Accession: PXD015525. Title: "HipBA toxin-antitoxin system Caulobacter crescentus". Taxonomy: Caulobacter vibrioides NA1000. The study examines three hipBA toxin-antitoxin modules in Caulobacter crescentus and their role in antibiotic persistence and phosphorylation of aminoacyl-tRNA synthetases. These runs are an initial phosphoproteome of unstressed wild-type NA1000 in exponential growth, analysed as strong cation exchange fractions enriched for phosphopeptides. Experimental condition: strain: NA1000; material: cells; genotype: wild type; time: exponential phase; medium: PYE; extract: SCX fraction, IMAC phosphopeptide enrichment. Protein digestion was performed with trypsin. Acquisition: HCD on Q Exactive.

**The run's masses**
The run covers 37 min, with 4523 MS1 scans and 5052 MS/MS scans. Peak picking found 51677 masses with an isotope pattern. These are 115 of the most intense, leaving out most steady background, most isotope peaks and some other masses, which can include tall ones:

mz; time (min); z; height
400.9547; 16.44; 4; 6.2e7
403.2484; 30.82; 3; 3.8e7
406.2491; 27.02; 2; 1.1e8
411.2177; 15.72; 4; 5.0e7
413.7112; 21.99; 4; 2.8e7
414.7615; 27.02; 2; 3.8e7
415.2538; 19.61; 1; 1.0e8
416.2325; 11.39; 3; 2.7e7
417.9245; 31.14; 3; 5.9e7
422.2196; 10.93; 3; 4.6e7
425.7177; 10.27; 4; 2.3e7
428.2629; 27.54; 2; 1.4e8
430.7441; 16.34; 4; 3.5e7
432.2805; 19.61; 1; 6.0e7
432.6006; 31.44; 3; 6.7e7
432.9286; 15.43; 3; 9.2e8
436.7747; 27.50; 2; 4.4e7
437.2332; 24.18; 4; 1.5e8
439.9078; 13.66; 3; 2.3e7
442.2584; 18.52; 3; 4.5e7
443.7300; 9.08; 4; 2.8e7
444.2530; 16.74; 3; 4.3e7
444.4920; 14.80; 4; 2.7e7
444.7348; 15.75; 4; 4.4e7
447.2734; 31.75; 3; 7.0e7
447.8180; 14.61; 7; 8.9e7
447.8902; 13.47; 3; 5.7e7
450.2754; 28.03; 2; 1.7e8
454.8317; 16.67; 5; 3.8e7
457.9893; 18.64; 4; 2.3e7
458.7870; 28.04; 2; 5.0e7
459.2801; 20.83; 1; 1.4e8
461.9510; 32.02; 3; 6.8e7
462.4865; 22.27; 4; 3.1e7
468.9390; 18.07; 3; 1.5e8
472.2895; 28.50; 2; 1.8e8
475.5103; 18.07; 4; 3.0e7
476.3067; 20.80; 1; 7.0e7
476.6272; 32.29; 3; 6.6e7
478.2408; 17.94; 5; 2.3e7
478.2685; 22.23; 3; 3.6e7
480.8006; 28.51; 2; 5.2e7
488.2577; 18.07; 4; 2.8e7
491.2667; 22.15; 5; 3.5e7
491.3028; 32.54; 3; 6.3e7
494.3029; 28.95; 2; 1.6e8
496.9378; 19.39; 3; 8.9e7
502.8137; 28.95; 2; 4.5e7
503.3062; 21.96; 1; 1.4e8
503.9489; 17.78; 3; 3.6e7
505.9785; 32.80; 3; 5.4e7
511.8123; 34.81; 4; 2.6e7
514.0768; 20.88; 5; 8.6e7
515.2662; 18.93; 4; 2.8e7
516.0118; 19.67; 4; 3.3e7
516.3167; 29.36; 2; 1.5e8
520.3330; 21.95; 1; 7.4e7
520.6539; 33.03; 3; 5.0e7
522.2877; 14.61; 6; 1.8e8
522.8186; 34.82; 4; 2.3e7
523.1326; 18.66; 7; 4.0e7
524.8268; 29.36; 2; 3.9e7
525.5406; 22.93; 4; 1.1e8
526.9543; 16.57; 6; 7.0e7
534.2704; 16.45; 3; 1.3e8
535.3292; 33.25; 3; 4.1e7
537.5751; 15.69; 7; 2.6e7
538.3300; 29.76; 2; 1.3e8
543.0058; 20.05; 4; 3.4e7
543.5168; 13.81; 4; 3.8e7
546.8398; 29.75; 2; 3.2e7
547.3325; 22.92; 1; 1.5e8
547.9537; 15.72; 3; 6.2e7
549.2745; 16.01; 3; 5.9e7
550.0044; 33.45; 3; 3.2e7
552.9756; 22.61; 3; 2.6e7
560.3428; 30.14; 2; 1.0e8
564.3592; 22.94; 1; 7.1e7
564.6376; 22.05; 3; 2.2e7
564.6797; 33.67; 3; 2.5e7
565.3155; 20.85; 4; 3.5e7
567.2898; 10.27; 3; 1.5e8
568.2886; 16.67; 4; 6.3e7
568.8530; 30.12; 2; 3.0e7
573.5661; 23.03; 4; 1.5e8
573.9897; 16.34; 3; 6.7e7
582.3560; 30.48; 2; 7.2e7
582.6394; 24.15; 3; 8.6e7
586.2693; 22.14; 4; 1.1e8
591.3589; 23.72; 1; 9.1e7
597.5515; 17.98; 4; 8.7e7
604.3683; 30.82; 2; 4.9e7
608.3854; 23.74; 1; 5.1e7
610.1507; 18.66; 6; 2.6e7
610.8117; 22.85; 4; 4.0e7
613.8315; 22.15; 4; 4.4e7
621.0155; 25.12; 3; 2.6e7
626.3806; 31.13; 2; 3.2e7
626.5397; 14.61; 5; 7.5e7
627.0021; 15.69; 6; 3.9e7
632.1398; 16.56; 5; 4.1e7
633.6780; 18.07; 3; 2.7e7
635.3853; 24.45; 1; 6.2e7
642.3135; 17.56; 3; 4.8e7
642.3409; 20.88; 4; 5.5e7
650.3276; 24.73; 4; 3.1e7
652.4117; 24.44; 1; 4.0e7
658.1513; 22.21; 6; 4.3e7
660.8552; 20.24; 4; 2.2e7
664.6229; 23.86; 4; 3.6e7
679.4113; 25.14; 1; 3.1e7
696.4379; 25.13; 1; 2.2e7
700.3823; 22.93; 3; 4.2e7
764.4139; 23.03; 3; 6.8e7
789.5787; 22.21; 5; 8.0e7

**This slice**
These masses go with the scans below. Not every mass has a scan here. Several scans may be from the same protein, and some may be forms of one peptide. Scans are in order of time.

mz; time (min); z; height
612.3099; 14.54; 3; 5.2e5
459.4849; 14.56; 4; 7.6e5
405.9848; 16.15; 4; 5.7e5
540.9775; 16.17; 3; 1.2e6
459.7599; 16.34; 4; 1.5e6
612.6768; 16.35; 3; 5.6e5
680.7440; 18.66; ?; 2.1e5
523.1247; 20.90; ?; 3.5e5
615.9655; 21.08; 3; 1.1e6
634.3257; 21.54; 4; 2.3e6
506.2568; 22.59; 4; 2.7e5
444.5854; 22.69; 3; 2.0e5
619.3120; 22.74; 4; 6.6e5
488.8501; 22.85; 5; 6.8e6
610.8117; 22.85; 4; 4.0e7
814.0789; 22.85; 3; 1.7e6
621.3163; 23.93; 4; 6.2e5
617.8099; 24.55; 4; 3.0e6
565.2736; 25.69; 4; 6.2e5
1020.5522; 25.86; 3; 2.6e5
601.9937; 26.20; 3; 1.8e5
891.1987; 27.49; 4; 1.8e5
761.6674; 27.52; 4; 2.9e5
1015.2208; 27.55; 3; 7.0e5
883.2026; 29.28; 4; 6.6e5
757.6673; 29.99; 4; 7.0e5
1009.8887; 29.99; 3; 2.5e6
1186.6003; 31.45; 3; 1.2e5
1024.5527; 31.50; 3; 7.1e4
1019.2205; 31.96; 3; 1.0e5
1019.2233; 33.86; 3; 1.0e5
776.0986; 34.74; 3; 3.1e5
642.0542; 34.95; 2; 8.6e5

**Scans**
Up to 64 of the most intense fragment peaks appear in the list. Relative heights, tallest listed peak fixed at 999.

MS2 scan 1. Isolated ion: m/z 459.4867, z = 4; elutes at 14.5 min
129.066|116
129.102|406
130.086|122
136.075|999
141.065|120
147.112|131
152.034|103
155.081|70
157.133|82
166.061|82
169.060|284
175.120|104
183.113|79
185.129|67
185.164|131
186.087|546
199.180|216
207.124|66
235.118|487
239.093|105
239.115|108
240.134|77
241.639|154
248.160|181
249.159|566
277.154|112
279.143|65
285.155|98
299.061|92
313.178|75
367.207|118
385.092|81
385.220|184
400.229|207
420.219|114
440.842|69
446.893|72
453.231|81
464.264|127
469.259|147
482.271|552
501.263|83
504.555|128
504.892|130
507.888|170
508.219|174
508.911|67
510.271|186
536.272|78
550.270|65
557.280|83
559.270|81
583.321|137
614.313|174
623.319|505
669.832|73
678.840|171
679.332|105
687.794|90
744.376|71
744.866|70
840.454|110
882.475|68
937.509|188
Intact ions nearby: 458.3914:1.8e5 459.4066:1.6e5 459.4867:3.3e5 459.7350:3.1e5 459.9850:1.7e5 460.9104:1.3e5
Interpretation: YLANQPEHELERAHK
Estimated probability: 0.90
Also possible: n/a
From: Very-long-chain acyl-CoA synthetase (CCNA_02384, A0A0H3CAI6)
Labelled peaks:
mz,ion
129.102,y1-H2O
130.086,y1-NH3
136.075,imm Y
147.112,y1
249.159,a2
277.154,b2
501.263,y8-H2O++
510.271,y8++
614.313,y10-H2O++
623.319,y10++
678.840,y11-NH3++
744.376,y12++
882.475,y7

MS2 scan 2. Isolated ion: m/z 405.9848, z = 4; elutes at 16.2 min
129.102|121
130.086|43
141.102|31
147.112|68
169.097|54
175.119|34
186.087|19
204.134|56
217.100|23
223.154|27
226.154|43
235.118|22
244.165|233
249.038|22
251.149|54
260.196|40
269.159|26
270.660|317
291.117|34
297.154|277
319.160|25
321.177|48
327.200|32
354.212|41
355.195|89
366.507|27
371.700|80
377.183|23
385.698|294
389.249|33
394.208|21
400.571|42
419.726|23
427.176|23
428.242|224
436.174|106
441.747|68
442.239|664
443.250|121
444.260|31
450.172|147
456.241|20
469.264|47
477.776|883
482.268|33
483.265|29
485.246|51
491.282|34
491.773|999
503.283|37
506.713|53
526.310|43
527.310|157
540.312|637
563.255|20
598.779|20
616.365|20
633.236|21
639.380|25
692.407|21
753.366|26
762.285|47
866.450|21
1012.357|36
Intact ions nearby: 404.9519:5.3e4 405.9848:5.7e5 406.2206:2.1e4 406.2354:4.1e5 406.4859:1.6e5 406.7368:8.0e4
Interpretation: RGVGDRELVVPAQPK
Estimated probability: 0.99
Also possible: n/a
From: Pseudouridine synthase (CCNA_02059, A0A0H3C9P6)
Labelled peaks:
mz,ion
129.102,y1-H2O
130.086,y1-NH3
141.102,internal-PA-CO
147.112,y1
169.097,internal-PA
226.154,y2-H2O
244.165,y2
270.660,y5++
297.154,internal-PAQ
321.177,b6++
354.212,y3-H2O
355.195,y3-NH3
377.183,b7-NH3++
385.698,b7++
394.208,internal-PAQP
442.239,b8++
483.265,b9-NH3++
485.246,b5
491.773,b9++
540.312,y5
639.380,y6
753.366,b7-NH3
866.450,b8-NH3

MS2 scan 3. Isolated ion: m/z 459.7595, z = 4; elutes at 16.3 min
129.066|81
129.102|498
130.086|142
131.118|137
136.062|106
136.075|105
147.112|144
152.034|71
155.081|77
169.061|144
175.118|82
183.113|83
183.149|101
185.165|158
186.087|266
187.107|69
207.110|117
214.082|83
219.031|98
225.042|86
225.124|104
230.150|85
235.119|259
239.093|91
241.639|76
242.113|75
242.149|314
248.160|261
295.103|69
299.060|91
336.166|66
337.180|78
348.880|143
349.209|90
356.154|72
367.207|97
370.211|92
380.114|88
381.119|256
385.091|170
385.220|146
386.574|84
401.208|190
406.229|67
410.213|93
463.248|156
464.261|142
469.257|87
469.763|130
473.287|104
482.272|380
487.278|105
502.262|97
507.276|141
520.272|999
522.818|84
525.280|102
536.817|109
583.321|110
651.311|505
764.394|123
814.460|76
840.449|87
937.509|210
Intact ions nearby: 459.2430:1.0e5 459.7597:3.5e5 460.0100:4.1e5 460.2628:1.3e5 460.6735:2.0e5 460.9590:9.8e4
Interpretation: LQQAGHKPIVLMGGGTTK
Estimated probability: 0.99
Also possible: n/a
From: Tyrosine--tRNA ligase (tyrS, B8GWL9)
Labelled peaks:
mz,ion
129.102,y1-H2O
130.086,y1-NH3
147.112,y1
225.124,b2-NH3
230.150,y2-H2O
242.149,b2
248.160,y2
349.209,y3
370.211,b3
406.229,y4
463.248,y5
487.278,b9++
502.262,y6-H2O
520.272,y6
536.817,b10++
651.311,y7
764.394,y8

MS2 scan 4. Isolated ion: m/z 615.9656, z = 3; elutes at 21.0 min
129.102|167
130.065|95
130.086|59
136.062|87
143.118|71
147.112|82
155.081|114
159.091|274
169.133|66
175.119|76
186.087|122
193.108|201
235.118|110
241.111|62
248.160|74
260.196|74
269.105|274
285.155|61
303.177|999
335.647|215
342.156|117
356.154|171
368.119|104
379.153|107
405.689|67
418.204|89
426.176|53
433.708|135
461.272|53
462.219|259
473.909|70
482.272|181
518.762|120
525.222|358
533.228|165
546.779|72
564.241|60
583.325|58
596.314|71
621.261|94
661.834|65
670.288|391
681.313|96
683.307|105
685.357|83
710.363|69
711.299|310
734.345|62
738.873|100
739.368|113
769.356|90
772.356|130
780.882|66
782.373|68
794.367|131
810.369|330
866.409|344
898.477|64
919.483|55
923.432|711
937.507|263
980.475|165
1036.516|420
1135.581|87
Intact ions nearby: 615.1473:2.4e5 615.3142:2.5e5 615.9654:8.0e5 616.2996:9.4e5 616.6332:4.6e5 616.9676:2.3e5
Interpretation: HMQQWVLGPVHDDQR
Estimated probability: 0.99
Also possible: n/a
From: Very-long-chain acyl-CoA synthetase (CCNA_02384, A0A0H3CAI6)
Labelled peaks:
mz,ion
155.081,internal-GP
159.091,imm W
175.119,y1
241.111,a2
269.105,b2
303.177,y2
335.647,y5++
356.154,b5++
368.119,internal-HDD
379.153,b3-H2O
405.689,b6++
418.204,y3
433.708,y7++
462.219,y8++
518.762,y9++
525.222,b4
533.228,y4
564.241,internal-PVHDD
670.288,y5
683.307,a5
711.299,b5
769.356,y6
772.356,b13++
780.882,y13-NH3++
782.373,a6
810.369,b6
866.409,y7
923.432,y8
980.475,b8
1036.516,y9
1135.581,y10

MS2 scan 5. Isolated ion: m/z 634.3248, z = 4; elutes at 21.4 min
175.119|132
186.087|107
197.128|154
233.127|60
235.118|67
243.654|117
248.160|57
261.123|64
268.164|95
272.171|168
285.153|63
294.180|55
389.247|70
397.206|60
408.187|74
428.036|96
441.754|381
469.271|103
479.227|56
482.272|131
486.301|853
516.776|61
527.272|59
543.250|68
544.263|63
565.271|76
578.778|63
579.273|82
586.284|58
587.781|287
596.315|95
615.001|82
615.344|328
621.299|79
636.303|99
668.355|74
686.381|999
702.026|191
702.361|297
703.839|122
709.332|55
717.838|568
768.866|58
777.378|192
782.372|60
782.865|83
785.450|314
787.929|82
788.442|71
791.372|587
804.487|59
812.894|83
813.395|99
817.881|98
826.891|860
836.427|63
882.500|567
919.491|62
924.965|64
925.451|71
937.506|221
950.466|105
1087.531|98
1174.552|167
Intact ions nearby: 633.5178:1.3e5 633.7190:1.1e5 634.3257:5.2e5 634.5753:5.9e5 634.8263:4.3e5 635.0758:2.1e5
Interpretation: AEGREPPVNHSPYFAPVAEPTIR
Estimated probability: 0.99
Also possible: n/a
From: N-acyl-L-amino acid amidohydrolase (CCNA_02900, A0A0H3CBR1)
Labelled peaks:
mz,ion
175.119,y1
197.128,internal-PV
233.127,internal-PY-CO
243.654,y4++
261.123,internal-PY
268.164,internal-APV
294.180,internal-PPV
389.247,y3
397.206,internal-PVAE
408.187,internal-PYF
441.754,y8++
469.271,y4-NH3
479.227,internal-PYFA
486.301,y4
543.250,b5
544.263,b10++
578.778,b11-H2O++
579.273,b11-NH3++
587.781,b11++
615.344,y5
636.303,b12++
686.381,y6
709.332,b13-NH3++
717.838,b13++
782.372,b14-H2O++
782.865,b14-NH3++
785.450,y7
791.372,b14++
817.881,b15-H2O++
826.891,b15++
836.427,b8
882.500,y8
950.466,b9
1087.531,b10
1174.552,b11

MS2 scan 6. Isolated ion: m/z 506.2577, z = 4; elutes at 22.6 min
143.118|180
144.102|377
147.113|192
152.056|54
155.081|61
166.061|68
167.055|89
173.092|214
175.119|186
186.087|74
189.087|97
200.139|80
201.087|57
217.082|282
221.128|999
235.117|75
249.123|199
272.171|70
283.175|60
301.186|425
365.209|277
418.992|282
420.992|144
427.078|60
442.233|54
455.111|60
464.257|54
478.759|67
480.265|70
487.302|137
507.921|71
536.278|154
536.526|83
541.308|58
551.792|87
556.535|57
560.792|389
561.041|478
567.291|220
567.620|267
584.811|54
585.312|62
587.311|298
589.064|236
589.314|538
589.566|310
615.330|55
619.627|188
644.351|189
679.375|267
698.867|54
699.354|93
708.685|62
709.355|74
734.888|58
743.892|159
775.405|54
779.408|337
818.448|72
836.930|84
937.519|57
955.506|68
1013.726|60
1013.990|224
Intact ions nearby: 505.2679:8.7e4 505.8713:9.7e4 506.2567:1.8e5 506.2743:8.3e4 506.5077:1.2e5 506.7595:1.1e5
Interpretation: TFTDAEALAFHRYPTPGK
Estimated probability: 0.99
Also possible: n/a
From: NADP-dependent malic enzyme (CCNA_03663, A0A0H3CFK2)
Labelled peaks:
mz,ion
147.113,y1
221.128,a2
249.123,b2
283.175,y3-H2O
301.186,y3
551.792,y9++
587.311,y10++
679.375,y12++
734.888,y13-H2O++
743.892,y13++
779.408,y14++
818.448,y7
836.930,y15++
955.506,y8

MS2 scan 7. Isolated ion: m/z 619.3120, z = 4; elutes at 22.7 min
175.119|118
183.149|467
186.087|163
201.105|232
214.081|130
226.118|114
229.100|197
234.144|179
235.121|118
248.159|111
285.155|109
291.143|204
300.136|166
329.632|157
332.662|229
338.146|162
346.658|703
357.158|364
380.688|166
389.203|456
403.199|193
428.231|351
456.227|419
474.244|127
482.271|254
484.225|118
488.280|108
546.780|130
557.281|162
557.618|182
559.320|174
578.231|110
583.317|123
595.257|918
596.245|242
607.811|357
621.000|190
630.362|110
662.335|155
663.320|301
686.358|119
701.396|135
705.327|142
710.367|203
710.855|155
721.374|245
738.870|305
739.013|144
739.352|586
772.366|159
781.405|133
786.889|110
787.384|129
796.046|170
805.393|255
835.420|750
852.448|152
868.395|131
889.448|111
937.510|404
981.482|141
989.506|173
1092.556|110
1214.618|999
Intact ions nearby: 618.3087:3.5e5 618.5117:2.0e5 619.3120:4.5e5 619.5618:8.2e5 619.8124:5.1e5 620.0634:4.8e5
Interpretation: GTHNGQPIPMAGVPQHAAEAYLSK
Estimated probability: 0.90
Also possible: n/a
From: DNA mismatch repair protein MutS (mutS, Q9AC54)
Labelled peaks:
mz,ion
234.144,y2
300.136,internal-PMA
338.146,b7-NH3++
346.658,b7++
357.158,internal-PMAG
403.199,b8++
456.227,internal-PMAGV
557.281,y16+++
557.618,y16+++ M+1
578.231,b6-NH3
595.257,b6
607.811,y11++
710.367,y6
721.374,y14++
781.405,y7
786.889,y15++
787.384,b8-H2O
805.393,b8
835.420,y16++
852.448,y8
989.506,y9
1214.618,y11

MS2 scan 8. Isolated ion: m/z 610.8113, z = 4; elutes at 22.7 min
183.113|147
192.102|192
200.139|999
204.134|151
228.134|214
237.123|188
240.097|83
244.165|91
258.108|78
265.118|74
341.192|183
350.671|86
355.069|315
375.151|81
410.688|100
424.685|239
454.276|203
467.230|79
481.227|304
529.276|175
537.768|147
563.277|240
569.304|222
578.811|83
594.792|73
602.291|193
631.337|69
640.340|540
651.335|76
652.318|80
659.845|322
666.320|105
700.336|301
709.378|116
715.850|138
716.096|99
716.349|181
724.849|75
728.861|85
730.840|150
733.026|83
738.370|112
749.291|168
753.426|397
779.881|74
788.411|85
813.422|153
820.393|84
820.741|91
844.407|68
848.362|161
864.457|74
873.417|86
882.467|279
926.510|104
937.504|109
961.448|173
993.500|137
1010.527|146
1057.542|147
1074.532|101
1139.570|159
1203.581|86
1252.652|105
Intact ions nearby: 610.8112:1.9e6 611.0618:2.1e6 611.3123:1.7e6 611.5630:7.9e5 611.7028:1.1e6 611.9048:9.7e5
Interpretation: NISGTNHDHVLLEQELADLHGK
Estimated probability: 0.99
Also possible: n/a
From: 5-aminolevulinate synthase (CCNA_01417, A0A0H3C6H4)
Labelled peaks:
mz,ion
200.139,a2
204.134,y2
228.134,b2
240.097,internal-EQ-H2O
258.108,internal-EQ
341.192,y3
454.276,y4
563.277,b15+++
569.304,y5
594.792,b11++
640.340,y6
651.335,b12++
715.850,b13++
716.349,b13++ M+1
738.370,y20+++
753.426,y7
779.881,b14++
844.407,b15++
864.457,y8-H2O
882.467,y8
993.500,y9-NH3
1010.527,y9
1139.570,y10
1252.652,y11

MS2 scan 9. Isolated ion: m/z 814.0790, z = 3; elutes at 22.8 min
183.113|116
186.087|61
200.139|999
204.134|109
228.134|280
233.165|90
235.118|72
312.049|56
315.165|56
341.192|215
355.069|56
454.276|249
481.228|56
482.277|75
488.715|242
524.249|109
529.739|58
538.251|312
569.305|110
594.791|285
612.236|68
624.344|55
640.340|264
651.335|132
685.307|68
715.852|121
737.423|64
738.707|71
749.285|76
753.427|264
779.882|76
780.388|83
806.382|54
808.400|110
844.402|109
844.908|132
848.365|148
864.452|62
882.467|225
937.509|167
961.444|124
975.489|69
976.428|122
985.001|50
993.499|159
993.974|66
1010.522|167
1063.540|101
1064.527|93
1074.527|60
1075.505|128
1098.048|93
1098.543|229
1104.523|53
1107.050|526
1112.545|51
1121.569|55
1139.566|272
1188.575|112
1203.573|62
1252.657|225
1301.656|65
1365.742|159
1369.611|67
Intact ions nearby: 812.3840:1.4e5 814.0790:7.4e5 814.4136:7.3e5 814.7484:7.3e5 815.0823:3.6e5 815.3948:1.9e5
Same neutral mass as scan 8, at another charge and at about the same time. Shared peaks include scan 8's y4, y5, y6, y7, y8, y9, y10 and y11.
Interpretation: NISGTNHDHVLLEQELADLHGK
Estimated probability: 0.99
Also possible: n/a
From: 5-aminolevulinate synthase (CCNA_01417, A0A0H3C6H4)
Labelled peaks:
mz,ion
200.139,a2
204.134,y2
228.134,b2
315.165,b3
341.192,y3
454.276,y4
488.715,b9++
529.739,b10-NH3++
538.251,b10++
569.305,y5
594.791,b11++
640.340,y6
651.335,b12++
715.852,b13++
753.427,y7
779.882,b14++
780.388,b14++ M+1
808.400,precursor-NH3+++
844.402,b15++
844.908,b15++ M+1
864.452,y8-H2O
882.467,y8
975.489,y17-H2O++
976.428,b9
993.499,y9-NH3
993.974,b18++
1010.522,y9
1063.540,y19++
1075.505,b10
1098.048,y20-H2O++
1098.543,y20-NH3++
1107.050,y20++
1121.569,y10-H2O
1139.566,y10
1188.575,b11
1252.657,y11
1301.656,b12
1365.742,y12

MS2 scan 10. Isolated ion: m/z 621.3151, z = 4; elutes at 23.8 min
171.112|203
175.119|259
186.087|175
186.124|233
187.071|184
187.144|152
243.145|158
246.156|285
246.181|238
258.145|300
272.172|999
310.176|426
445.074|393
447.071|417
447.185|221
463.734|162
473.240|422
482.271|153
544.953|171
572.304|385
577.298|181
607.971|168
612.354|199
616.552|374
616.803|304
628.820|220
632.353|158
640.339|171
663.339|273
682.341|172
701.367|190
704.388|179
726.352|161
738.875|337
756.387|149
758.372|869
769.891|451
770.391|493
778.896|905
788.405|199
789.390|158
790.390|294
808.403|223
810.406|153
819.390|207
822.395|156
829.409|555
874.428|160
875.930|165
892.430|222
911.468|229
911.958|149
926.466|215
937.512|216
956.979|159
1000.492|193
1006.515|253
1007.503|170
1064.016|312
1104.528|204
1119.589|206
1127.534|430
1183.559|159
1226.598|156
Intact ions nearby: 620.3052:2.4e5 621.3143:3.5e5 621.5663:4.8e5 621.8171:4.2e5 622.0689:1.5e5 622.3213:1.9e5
Interpretation: IGGKPDYGFALHVGSGPAGEVYYK
Estimated probability: 0.99
Also possible: n/a
From: N-acyl-L-amino acid amidohydrolase (CCNA_02900, A0A0H3CBR1)
Labelled peaks:
mz,ion
171.112,b2
186.124,internal-GK
187.071,internal-GE
243.145,internal-GGK
310.176,y2
463.734,y8++
473.240,y3
572.304,y4
616.803,precursor-H2O++++
628.820,b12++
682.341,y13++
738.875,y14++
758.372,y6
769.891,b16-H2O++
770.391,b8-H2O
778.896,b16++
788.405,b8
790.390,y23+++
829.409,y7
926.466,y8
1006.515,b10
1064.016,y20++
1119.589,b11
1127.534,y11
1226.598,y12

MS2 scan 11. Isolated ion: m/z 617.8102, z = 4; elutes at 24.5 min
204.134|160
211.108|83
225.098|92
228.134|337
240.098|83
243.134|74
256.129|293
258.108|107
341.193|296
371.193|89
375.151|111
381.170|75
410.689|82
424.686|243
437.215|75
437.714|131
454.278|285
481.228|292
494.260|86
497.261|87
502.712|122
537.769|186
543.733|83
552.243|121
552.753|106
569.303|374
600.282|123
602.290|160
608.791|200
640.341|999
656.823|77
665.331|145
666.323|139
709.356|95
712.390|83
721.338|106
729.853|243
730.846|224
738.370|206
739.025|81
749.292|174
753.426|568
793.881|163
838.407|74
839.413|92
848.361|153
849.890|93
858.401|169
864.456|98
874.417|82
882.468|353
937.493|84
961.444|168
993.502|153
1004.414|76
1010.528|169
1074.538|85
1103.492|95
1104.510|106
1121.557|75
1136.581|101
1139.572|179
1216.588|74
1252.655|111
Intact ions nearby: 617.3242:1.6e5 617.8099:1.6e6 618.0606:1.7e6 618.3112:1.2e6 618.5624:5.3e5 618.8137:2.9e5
Compared with scan 8, the neutral mass is about 28.00 Da heavier. The peaks in common include that scan's y5, y6, y7, y8, y9, y10, y11 and y20+++. Shifted by that mass, divided by the ion's charge: that scan's b2 to 256.129, b11++ to 608.791, b12++ to 665.331, b13++ to 729.853, b14++ to 793.881.
Interpretation: (+27.99)-NISGTNHDHVLLEQELADLHGK
Estimated probability: 0.55
Also possible: NISGT(+27.99)NHDHVLLEQELADLHGK [0.05]; something unlisted [0.40]
From: 5-aminolevulinate synthase (CCNA_01417, A0A0H3C6H4), if the peptide is right
Labelled peaks (best match):
mz,ion
204.134,y2
228.134,a2
240.098,internal-EQ-H2O
243.134,internal-LE
256.129,b2
258.108,internal-EQ
341.193,y3
371.193,internal-LEQ
437.215,internal-ADLH
454.278,y4
502.712,b9++
543.733,b10-NH3++
552.243,b10++
569.303,y5
608.791,b11++
640.341,y6
656.823,b12-NH3++
665.331,b12++
709.356,y19+++
721.338,b13-NH3++
729.853,b13++
738.370,y20+++
753.426,y7
793.881,b14++
849.890,b15-NH3++
858.401,b15++
864.456,y8-H2O
882.468,y8
993.502,y9-NH3
1004.414,b9
1010.528,y9
1103.492,b10
1121.557,y10-H2O
1139.572,y10
1252.655,y11

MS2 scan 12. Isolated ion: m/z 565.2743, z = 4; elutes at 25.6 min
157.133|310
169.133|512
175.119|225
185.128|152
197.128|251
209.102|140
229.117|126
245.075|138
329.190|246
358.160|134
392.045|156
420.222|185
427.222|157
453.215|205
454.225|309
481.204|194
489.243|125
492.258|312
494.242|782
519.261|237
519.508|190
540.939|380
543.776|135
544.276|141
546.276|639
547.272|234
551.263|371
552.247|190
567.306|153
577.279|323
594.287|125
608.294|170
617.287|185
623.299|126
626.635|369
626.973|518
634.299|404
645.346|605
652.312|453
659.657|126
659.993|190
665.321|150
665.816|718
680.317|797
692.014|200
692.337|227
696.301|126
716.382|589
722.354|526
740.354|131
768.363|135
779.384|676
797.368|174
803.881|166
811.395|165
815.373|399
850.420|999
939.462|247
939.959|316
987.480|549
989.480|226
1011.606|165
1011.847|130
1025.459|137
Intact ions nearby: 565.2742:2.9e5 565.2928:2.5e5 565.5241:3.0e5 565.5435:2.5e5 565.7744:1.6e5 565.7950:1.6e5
Interpretation: KYGAMTYLDEVHAVGMYGPR
Estimated probability: 0.99
Also possible: n/a
From: 5-aminolevulinate synthase (CCNA_01417, A0A0H3C6H4)
Labelled peaks:
mz,ion
175.119,y1
209.102,internal-HA
229.117,internal-LD
245.075,internal-DE
329.190,y3
358.160,internal-LDE
420.222,b4
481.204,internal-DEVH
492.258,y4
494.242,y9++
543.776,y10++
544.276,y10++ M+1
551.263,b5
608.294,y11++
623.299,y5
634.299,b6-H2O
652.312,b6
665.816,y12++
680.317,y6
722.354,y13++
740.354,b13++
779.384,y7
797.368,b7-H2O
803.881,y14++
815.373,b7
850.420,y8
987.480,y9
1025.459,b9-H2O

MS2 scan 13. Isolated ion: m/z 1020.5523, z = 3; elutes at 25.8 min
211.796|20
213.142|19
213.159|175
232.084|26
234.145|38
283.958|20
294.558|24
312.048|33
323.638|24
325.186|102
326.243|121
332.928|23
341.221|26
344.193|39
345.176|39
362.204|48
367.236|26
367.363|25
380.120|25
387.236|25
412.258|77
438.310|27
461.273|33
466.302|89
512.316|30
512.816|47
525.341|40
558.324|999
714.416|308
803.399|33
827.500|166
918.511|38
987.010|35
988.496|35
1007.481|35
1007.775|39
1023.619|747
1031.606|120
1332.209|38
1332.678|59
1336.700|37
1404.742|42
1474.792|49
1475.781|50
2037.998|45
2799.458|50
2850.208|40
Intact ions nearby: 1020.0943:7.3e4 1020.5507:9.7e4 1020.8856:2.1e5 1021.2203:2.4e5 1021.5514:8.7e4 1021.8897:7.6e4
Interpretation: VIIAGAGGAAHLPGM(+15.99)AASM(+15.99)TNLPVLGVPVQSK
Estimated probability: 0.90
Also possible: n/a
From: N5-carboxyaminoimidazole ribonucleotide mutase (purE, A0A0H3CC72)
Labelled peaks:
mz,ion
213.159,b2
234.145,y2
325.186,internal-NLP
326.243,b3
344.193,y3-H2O
345.176,y3-NH3
362.204,y3
367.236,internal-PVLG
461.273,y4
466.302,internal-PVLGV
512.316,y10++
525.341,b6
558.324,y5
714.416,y7
827.500,y8
918.511,b11
1023.619,y10
1031.606,b12
1332.209,y28++
1404.742,b30-H2O++
1474.792,b17

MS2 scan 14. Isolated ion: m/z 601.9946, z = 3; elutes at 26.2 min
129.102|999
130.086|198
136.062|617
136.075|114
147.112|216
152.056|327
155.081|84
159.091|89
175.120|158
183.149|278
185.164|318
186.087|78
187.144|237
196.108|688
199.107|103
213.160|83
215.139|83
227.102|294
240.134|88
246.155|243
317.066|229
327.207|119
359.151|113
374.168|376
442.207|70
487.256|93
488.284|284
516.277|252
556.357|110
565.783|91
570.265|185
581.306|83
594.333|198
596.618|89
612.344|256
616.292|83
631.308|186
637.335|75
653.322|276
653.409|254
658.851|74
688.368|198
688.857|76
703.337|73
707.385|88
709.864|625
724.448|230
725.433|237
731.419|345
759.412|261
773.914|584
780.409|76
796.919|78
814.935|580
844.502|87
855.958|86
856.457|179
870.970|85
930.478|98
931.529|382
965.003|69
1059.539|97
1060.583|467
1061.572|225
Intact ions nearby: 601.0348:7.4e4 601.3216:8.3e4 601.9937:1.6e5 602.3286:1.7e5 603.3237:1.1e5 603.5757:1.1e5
Interpretation: (+27.99)-TKPEFIESLSRPPFK
Estimated probability: 0.80
Also possible: something unlisted [0.20]
From: Aldehyde dehydrogenase (CCNA_03695, A0A0H3CCV8), if the peptide is right
Labelled peaks:
mz,ion
129.102,y1-H2O
130.086,y1-NH3
147.112,y1
240.134,b2-H2O
327.207,a3
374.168,internal-PEF
487.256,internal-PEFI
488.284,y4
516.277,y13+++
616.292,internal-PEFIE
631.308,b5
658.851,b11++
707.385,b12++
731.419,y6
773.914,y13++
844.502,y7
931.529,y8
1060.583,y9

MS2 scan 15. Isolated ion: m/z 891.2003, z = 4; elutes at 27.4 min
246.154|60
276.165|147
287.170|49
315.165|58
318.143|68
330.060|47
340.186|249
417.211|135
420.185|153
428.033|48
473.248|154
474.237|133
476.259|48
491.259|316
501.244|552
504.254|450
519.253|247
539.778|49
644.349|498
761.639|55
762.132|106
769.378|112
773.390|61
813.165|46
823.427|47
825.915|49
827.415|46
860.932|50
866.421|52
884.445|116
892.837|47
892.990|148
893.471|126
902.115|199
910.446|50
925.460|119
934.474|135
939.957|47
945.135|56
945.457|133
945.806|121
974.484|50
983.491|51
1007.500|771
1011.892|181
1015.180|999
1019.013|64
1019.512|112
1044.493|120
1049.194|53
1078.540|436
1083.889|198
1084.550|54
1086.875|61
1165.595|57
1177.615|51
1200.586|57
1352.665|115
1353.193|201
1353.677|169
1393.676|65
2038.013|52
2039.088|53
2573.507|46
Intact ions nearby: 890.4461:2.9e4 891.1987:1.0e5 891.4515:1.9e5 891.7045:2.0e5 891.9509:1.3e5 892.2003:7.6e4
Interpretation: GFTGGVPIEPETRPIW(+31.99)TNAIDTVAPHEPAPFGR
Estimated probability: 0.30
Also possible: something unlisted [0.70]
From: Salicylate hydroxylase (CCNA_00539, A0A0H3C627), if the peptide is right
Labelled peaks:
mz,ion
315.165,internal-TGGV
340.186,internal-PIE
420.185,b5
476.259,y4
491.259,a6
501.244,b6-H2O
504.254,y9++
519.253,b6
539.778,y10++
644.349,y6
773.390,y7
902.115,y24+++
910.446,y8
945.135,y25+++
1007.500,y9
1015.180,y27+++
1019.512,b19-H2O++
1078.540,y10
1177.615,y11
1352.665,y24++
1393.676,y13
2038.013,b19-H2O

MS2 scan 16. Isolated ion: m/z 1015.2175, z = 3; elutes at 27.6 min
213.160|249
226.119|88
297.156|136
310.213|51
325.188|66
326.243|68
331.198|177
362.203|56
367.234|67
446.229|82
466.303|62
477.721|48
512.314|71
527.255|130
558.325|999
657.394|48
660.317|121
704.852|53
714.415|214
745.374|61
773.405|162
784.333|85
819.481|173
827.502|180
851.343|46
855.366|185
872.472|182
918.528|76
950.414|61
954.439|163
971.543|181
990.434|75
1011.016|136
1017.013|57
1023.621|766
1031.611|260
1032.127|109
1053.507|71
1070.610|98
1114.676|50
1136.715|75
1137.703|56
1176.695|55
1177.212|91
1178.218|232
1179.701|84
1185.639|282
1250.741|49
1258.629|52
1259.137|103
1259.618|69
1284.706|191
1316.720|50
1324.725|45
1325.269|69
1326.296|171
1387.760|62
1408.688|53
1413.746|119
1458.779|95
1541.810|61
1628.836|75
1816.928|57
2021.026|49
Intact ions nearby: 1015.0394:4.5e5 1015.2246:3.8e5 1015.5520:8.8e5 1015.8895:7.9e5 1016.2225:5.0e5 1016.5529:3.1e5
Against scan 13, the neutral mass is about 16.00 Da lighter. The peaks in common include scan 13's b11, b12, y3, y5, y7, y8, y10 and y10++. Moved by the same mass: scan 13's b17 to 1458.779.
Interpretation: VIIAGAGGAAHLPGMAASM(+15.99)TNLPVLGVPVQSK
Estimated probability: 0.99
Also possible: n/a
From: N5-carboxyaminoimidazole ribonucleotide mutase (purE, A0A0H3CC72)
Labelled peaks:
mz,ion
213.160,b2
310.213,internal-LPV
325.188,internal-NLP
326.243,b3
362.203,y3
367.234,internal-PVLG
466.303,internal-PVLGV
512.314,y10++
558.325,y5
657.394,y6
714.415,y7
773.405,b18++
827.502,y8
918.528,b11
1011.016,b22++
1023.621,y10
1031.611,b12
1136.715,y11
1185.639,b26-NH3++
1250.741,y12
1316.720,b15
1387.760,b16
1458.779,b17
2021.026,b22

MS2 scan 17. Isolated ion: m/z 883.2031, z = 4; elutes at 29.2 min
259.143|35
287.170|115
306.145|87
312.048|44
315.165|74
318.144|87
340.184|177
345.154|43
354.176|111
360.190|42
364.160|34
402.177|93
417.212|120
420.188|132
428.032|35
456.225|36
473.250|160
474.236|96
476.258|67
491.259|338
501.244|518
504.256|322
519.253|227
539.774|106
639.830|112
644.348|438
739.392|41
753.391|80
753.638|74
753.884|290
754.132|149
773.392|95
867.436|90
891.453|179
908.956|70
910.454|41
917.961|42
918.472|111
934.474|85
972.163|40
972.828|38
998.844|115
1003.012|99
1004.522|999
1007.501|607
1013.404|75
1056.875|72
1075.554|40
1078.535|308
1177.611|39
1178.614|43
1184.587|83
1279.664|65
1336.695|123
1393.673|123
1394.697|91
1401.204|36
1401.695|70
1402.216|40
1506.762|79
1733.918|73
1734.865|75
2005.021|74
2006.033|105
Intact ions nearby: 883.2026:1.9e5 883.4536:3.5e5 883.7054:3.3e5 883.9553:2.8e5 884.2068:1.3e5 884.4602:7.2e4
Interpretation: GFTGGVPIEPETRPIWTNAIDTVAPHEPAPFGR
Estimated probability: 0.99
Also possible: n/a
From: Salicylate hydroxylase (CCNA_00539, A0A0H3C627)
Labelled peaks:
mz,ion
306.145,b3
315.165,internal-TGGV
340.184,internal-PIE
345.154,b4-H2O
360.190,y10+++
364.160,internal-PHE
402.177,b5-H2O
420.188,b5
476.258,y4
491.259,a6
501.244,b6-H2O
504.256,y9++
519.253,b6
539.774,y10++
639.830,y12++
644.348,y6
753.884,y14++
773.392,y7
891.453,y24+++
910.454,y8
934.474,y25+++
972.163,y26+++
1004.522,y27+++
1007.501,y9
1075.554,y30+++
1078.535,y10
1177.611,y11
1178.614,y11 M+1
1279.664,y23-NH3++
1336.695,y24++
1393.673,y13
1401.204,y25++
1401.695,y25++ M+1
1506.762,y14
2006.033,b19-H2O

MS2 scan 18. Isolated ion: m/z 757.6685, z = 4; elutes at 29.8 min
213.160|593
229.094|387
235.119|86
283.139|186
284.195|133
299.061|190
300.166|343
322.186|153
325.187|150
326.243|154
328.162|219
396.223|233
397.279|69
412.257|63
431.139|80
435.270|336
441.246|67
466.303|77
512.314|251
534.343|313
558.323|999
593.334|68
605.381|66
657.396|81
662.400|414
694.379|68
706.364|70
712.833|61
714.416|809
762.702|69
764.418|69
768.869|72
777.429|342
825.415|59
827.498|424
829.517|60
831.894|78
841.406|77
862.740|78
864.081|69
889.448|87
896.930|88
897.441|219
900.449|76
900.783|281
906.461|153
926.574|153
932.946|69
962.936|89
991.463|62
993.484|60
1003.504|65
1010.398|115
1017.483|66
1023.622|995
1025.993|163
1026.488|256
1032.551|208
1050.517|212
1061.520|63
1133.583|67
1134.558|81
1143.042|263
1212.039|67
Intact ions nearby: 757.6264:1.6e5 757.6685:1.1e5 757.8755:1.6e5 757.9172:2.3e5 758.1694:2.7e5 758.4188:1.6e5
Relative to scan 16, the neutral mass is about 15.99 Da lighter. Shared peaks include scan 16's b2, b3, y5, y6, y7, y8, y10 and y10++.
Interpretation: VIIAGAGGAAHLPGMAASMTNLPVLGVPVQSK
Estimated probability: 0.90
Also possible: n/a
From: N5-carboxyaminoimidazole ribonucleotide mutase (purE, A0A0H3CC72)
Labelled peaks:
mz,ion
213.160,b2
325.187,internal-NLP
326.243,b3
397.279,b4
466.303,internal-PVLGV
512.314,y10++
558.323,y5
593.334,b14++
657.396,y6
694.379,b16++
714.416,y7
764.418,b18-H2O++
827.498,y8
889.448,b20++
926.574,y9
1023.622,y10
Another precursor seems to contribute: GGNVLGLMPHPDRAFDADLGSEDGAVLFR, charge 4, m/z 757.38; its peaks: b3 229.094, y2 322.186, b4 328.162, y3 435.270, b5 441.246, y4 534.343, y5 605.381, y6 662.400, y7 777.429, y8 906.461, y10 1050.517

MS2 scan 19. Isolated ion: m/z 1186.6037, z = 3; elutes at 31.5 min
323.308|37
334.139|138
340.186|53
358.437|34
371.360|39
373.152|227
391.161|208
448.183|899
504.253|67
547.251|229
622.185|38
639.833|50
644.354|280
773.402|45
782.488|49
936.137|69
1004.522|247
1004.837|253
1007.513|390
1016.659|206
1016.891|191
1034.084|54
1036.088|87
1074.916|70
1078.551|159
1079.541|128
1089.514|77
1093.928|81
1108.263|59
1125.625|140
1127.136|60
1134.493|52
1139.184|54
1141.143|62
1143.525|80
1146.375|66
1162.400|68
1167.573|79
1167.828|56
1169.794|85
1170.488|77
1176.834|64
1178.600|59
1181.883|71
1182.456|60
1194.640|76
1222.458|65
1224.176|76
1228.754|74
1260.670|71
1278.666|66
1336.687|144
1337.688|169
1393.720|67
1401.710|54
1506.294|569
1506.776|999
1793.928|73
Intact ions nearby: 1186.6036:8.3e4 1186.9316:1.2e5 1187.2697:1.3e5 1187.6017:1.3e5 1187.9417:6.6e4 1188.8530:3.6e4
Interpretation: (+27.99)-GFTGGVPIEPETRPIWTNAIDTVAPHEPAPFGR
Estimated probability: 0.40
Also possible: something unlisted [0.60]
From: Salicylate hydroxylase (CCNA_00539, A0A0H3C627), if the peptide is right
Labelled peaks:
mz,ion
334.139,b3
340.186,internal-PIE
373.152,b4-H2O
391.161,b4
448.183,b5
504.253,y9++
547.251,b6
639.833,y12++
644.354,y6
773.402,y7
1007.513,y9
1078.551,y10
1260.670,y12-H2O
1278.666,y12
1336.687,y24++
1506.294,y27++
1506.776,y14

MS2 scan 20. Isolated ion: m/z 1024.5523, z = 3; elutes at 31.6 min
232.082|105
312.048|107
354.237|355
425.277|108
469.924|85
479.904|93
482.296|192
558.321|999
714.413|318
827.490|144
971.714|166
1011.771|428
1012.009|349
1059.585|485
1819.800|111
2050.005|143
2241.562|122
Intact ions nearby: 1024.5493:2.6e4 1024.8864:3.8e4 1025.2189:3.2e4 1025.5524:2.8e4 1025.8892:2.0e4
Interpretation: (+27.99)-VIIAGAGGAAHLPGMAASM(+15.99)TNLPVLGVPVQSK
Estimated probability: 0.20
Also possible: (+27.99)-VIIAGAGGAAHLPGM(+15.99)AASMTNLPVLGVPVQSK [0.20]; something unlisted [0.60]
From: N5-carboxyaminoimidazole ribonucleotide mutase (purE, A0A0H3CC72), if the peptide is right
Labelled peaks (best match):
mz,ion
354.237,b3
425.277,b4
482.296,b5
558.321,y5
714.413,y7
827.490,y8
1059.585,b12

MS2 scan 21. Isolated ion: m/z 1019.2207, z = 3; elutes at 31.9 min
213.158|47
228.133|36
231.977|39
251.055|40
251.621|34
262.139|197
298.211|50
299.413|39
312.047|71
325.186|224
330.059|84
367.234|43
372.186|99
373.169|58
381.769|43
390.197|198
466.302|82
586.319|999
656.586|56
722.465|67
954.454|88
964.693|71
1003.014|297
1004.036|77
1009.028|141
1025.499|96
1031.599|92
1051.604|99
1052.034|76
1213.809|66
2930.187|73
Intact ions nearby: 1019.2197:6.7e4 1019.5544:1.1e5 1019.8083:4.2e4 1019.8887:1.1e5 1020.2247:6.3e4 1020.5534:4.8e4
Interpretation: VIIAGAGGAAHLPGMAASMTNLPVLGVPVQS(+27.99)K
Estimated probability: 0.30
Also possible: VIIAGAGGAAHLPGMAASMTNLPVLGVPVQSK(+27.99) [0.10]; something unlisted [0.60]
From: N5-carboxyaminoimidazole ribonucleotide mutase (purE, A0A0H3CC72), if the peptide is right
Labelled peaks (best match):
mz,ion
213.158,b2
228.133,internal-NL
262.139,y2
298.211,internal-IIA
325.186,internal-NLP
367.234,internal-PVLG
372.186,y3-H2O
373.169,y3-NH3
390.197,y3
466.302,internal-PVLGV
586.319,y5
1003.014,b22++
1004.036,y20-H2O++
1031.599,b12
1051.604,y10

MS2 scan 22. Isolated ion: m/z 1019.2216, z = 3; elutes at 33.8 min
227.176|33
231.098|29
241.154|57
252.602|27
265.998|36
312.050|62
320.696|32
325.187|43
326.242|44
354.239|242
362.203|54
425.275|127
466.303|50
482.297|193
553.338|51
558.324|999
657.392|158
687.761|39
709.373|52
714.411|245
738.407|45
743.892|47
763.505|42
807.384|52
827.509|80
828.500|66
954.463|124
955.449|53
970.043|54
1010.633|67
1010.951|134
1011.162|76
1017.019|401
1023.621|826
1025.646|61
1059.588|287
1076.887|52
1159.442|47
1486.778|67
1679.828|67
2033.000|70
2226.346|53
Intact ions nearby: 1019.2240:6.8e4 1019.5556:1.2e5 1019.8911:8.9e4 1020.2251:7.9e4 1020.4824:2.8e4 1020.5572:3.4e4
Interpretation: (+27.99)-VIIAGAGGAAHLPGMAASMTNLPVLGVPVQSK
Estimated probability: 0.40
Also possible: something unlisted [0.60]
From: N5-carboxyaminoimidazole ribonucleotide mutase (purE, A0A0H3CC72), if the peptide is right
Labelled peaks:
mz,ion
227.176,internal-II
241.154,b2
325.187,internal-NLP
326.242,a3
354.239,b3
362.203,y3
425.275,b4
466.303,internal-PVLGV
482.297,b5
553.338,b6
558.324,y5
657.392,y6
714.411,y7
738.407,b9
743.892,b17++
827.509,y8
1017.019,b22++
1023.621,y10
1059.588,b12
1486.778,b17
2033.000,b22

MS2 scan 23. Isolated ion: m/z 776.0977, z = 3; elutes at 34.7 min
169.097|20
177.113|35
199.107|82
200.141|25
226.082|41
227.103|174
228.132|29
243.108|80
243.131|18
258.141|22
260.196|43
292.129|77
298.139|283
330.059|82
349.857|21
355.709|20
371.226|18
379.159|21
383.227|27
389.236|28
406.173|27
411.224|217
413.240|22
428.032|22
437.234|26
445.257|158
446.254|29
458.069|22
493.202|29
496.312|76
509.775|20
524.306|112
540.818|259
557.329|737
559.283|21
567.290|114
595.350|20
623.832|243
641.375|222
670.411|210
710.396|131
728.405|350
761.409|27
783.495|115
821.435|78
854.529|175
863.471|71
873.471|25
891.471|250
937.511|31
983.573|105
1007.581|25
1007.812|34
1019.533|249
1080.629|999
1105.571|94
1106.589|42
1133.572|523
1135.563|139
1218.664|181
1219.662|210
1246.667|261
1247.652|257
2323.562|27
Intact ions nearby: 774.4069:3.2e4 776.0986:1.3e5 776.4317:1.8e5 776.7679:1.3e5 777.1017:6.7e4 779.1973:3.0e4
Interpretation: (+27.99)-FLRPVSYQNLPEALLPAELK
Estimated probability: 0.85
Also possible: something unlisted [0.15]
From: 2,5-dioxovalerate dehydrogenase (CCNA_02881, A0A0H3CBS0)
Labelled peaks:
mz,ion
169.097,internal-PA
199.107,internal-PE-CO
200.141,internal-NL-CO
227.103,internal-PE
228.132,internal-NL
243.108,internal-QN
260.196,y2
292.129,internal-YQ
298.139,internal-PEA
371.226,y3-H2O
379.159,internal-SYQ
389.236,y3
406.173,internal-YQN
411.224,internal-LPEA
437.234,b7-H2O++
445.257,b3
493.202,internal-SYQN
524.306,internal-PEALL
540.818,y10++
557.329,y5
567.290,b9++
623.832,b10++
641.375,b5
670.411,y6
710.396,b6-H2O
728.405,b6
783.495,y7
854.529,y8
863.471,a7
891.471,b7
983.573,y9
1019.533,b8
1080.629,y10
1105.571,a9
1133.572,b9
1218.664,a10
1219.662,a10 M+1
1246.667,b10

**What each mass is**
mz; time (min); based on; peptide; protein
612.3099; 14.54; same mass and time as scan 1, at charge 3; YLANQPEHELERAHK; Very-long-chain acyl-CoA synthetase (A0A0H3CAI6)
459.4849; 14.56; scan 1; YLANQPEHELERAHK; Very-long-chain acyl-CoA synthetase (A0A0H3CAI6)
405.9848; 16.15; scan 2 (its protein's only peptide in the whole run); RGVGDRELVVPAQPK; Pseudouridine synthase (A0A0H3C9P6) (rests on one peptide)
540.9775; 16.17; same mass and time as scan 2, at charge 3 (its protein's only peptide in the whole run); RGVGDRELVVPAQPK; Pseudouridine synthase (A0A0H3C9P6) (rests on one peptide)
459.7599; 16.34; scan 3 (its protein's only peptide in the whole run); LQQAGHKPIVLMGGGTTK; tyrS (rests on one peptide)
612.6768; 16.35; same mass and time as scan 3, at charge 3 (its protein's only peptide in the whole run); LQQAGHKPIVLMGGGTTK; tyrS (rests on one peptide)
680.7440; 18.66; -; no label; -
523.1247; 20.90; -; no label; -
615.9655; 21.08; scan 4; HMQQWVLGPVHDDQR; Very-long-chain acyl-CoA synthetase (A0A0H3CAI6)
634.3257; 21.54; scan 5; AEGREPPVNHSPYFAPVAEPTIR; N-acyl-L-amino acid amidohydrolase (A0A0H3CBR1)
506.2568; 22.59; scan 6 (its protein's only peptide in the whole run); TFTDAEALAFHRYPTPGK; NADP-dependent malic enzyme (A0A0H3CFK2) (rests on one peptide)
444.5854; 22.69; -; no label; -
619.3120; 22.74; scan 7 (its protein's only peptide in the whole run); GTHNGQPIPMAGVPQHAAEAYLSK; mutS (rests on one peptide)
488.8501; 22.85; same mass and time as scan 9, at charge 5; NISGTNHDHVLLEQELADLHGK; 5-aminolevulinate synthase (A0A0H3C6H4)
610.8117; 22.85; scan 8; NISGTNHDHVLLEQELADLHGK; 5-aminolevulinate synthase (A0A0H3C6H4)
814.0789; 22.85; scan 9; NISGTNHDHVLLEQELADLHGK; 5-aminolevulinate synthase (A0A0H3C6H4)
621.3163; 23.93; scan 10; IGGKPDYGFALHVGSGPAGEVYYK; N-acyl-L-amino acid amidohydrolase (A0A0H3CBR1)
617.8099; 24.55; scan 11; (+27.99)-NISGTNHDHVLLEQELADLHGK (uncertain); 5-aminolevulinate synthase (A0A0H3C6H4), if the peptide is right
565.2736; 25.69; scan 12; KYGAMTYLDEVHAVGMYGPR; 5-aminolevulinate synthase (A0A0H3C6H4)
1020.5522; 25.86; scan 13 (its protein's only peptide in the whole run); VIIAGAGGAAHLPGM(+15.99)AASM(+15.99)TNLPVLGVPVQSK; purE (rests on one peptide)
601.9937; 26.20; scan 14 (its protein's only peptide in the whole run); (+27.99)-TKPEFIESLSRPPFK (uncertain); Aldehyde dehydrogenase (A0A0H3CCV8), if the peptide is right (rests on one peptide)
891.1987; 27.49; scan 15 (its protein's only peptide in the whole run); GFTGGVPIEPETRPIW(+31.99)TNAIDTVAPHEPAPFGR (only a guess); Salicylate hydroxylase (A0A0H3C627), if the peptide is right (rests on one peptide)
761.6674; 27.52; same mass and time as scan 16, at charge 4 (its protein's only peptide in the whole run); VIIAGAGGAAHLPGMAASM(+15.99)TNLPVLGVPVQSK; purE (rests on one peptide)
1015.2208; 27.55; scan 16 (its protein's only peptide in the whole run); VIIAGAGGAAHLPGMAASM(+15.99)TNLPVLGVPVQSK; purE (rests on one peptide)
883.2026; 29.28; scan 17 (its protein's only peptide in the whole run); GFTGGVPIEPETRPIWTNAIDTVAPHEPAPFGR; Salicylate hydroxylase (A0A0H3C627) (rests on one peptide)
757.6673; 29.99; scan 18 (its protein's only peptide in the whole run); VIIAGAGGAAHLPGMAASMTNLPVLGVPVQSK; purE (rests on one peptide)
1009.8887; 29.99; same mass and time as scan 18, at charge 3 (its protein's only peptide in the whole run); VIIAGAGGAAHLPGMAASMTNLPVLGVPVQSK; purE (rests on one peptide)
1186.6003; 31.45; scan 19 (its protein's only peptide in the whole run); (+27.99)-GFTGGVPIEPETRPIWTNAIDTVAPHEPAPFGR (only a guess); Salicylate hydroxylase (A0A0H3C627), if the peptide is right (rests on one peptide)
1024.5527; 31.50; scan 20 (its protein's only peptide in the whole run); (+27.99)-VIIAGAGGAAHLPGMAASM(+15.99)TNLPVLGVPVQSK (only a guess); purE, if the peptide is right (rests on one peptide)
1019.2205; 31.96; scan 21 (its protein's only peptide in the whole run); VIIAGAGGAAHLPGMAASMTNLPVLGVPVQS(+27.99)K (only a guess); purE, if the peptide is right (rests on one peptide)
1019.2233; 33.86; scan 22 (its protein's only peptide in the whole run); (+27.99)-VIIAGAGGAAHLPGMAASMTNLPVLGVPVQSK (only a guess); purE, if the peptide is right (rests on one peptide)
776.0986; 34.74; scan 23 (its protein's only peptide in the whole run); (+27.99)-FLRPVSYQNLPEALLPAELK; 2,5-dioxovalerate dehydrogenase (A0A0H3CBS0) (rests on one peptide)
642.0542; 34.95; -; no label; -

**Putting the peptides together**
- Scans 1 and 4: 2 peptides of Very-long-chain acyl-CoA synthetase (CCNA_02384, A0A0H3CAI6). These scans cover residues 154-168 and 296-310 of its 596 residues.
- Scans 5 and 10: 2 peptides of N-acyl-L-amino acid amidohydrolase (CCNA_02900, A0A0H3CBR1). These scans cover residues 190-213 and 400-422 of its 437 residues.
- Scans 8, 9 and 12: 2 peptides of 5-aminolevulinate synthase (CCNA_01417, A0A0H3C6H4). These scans cover residues 85-106 and 206-225 of its 408 residues. Scan 11 may belong here too.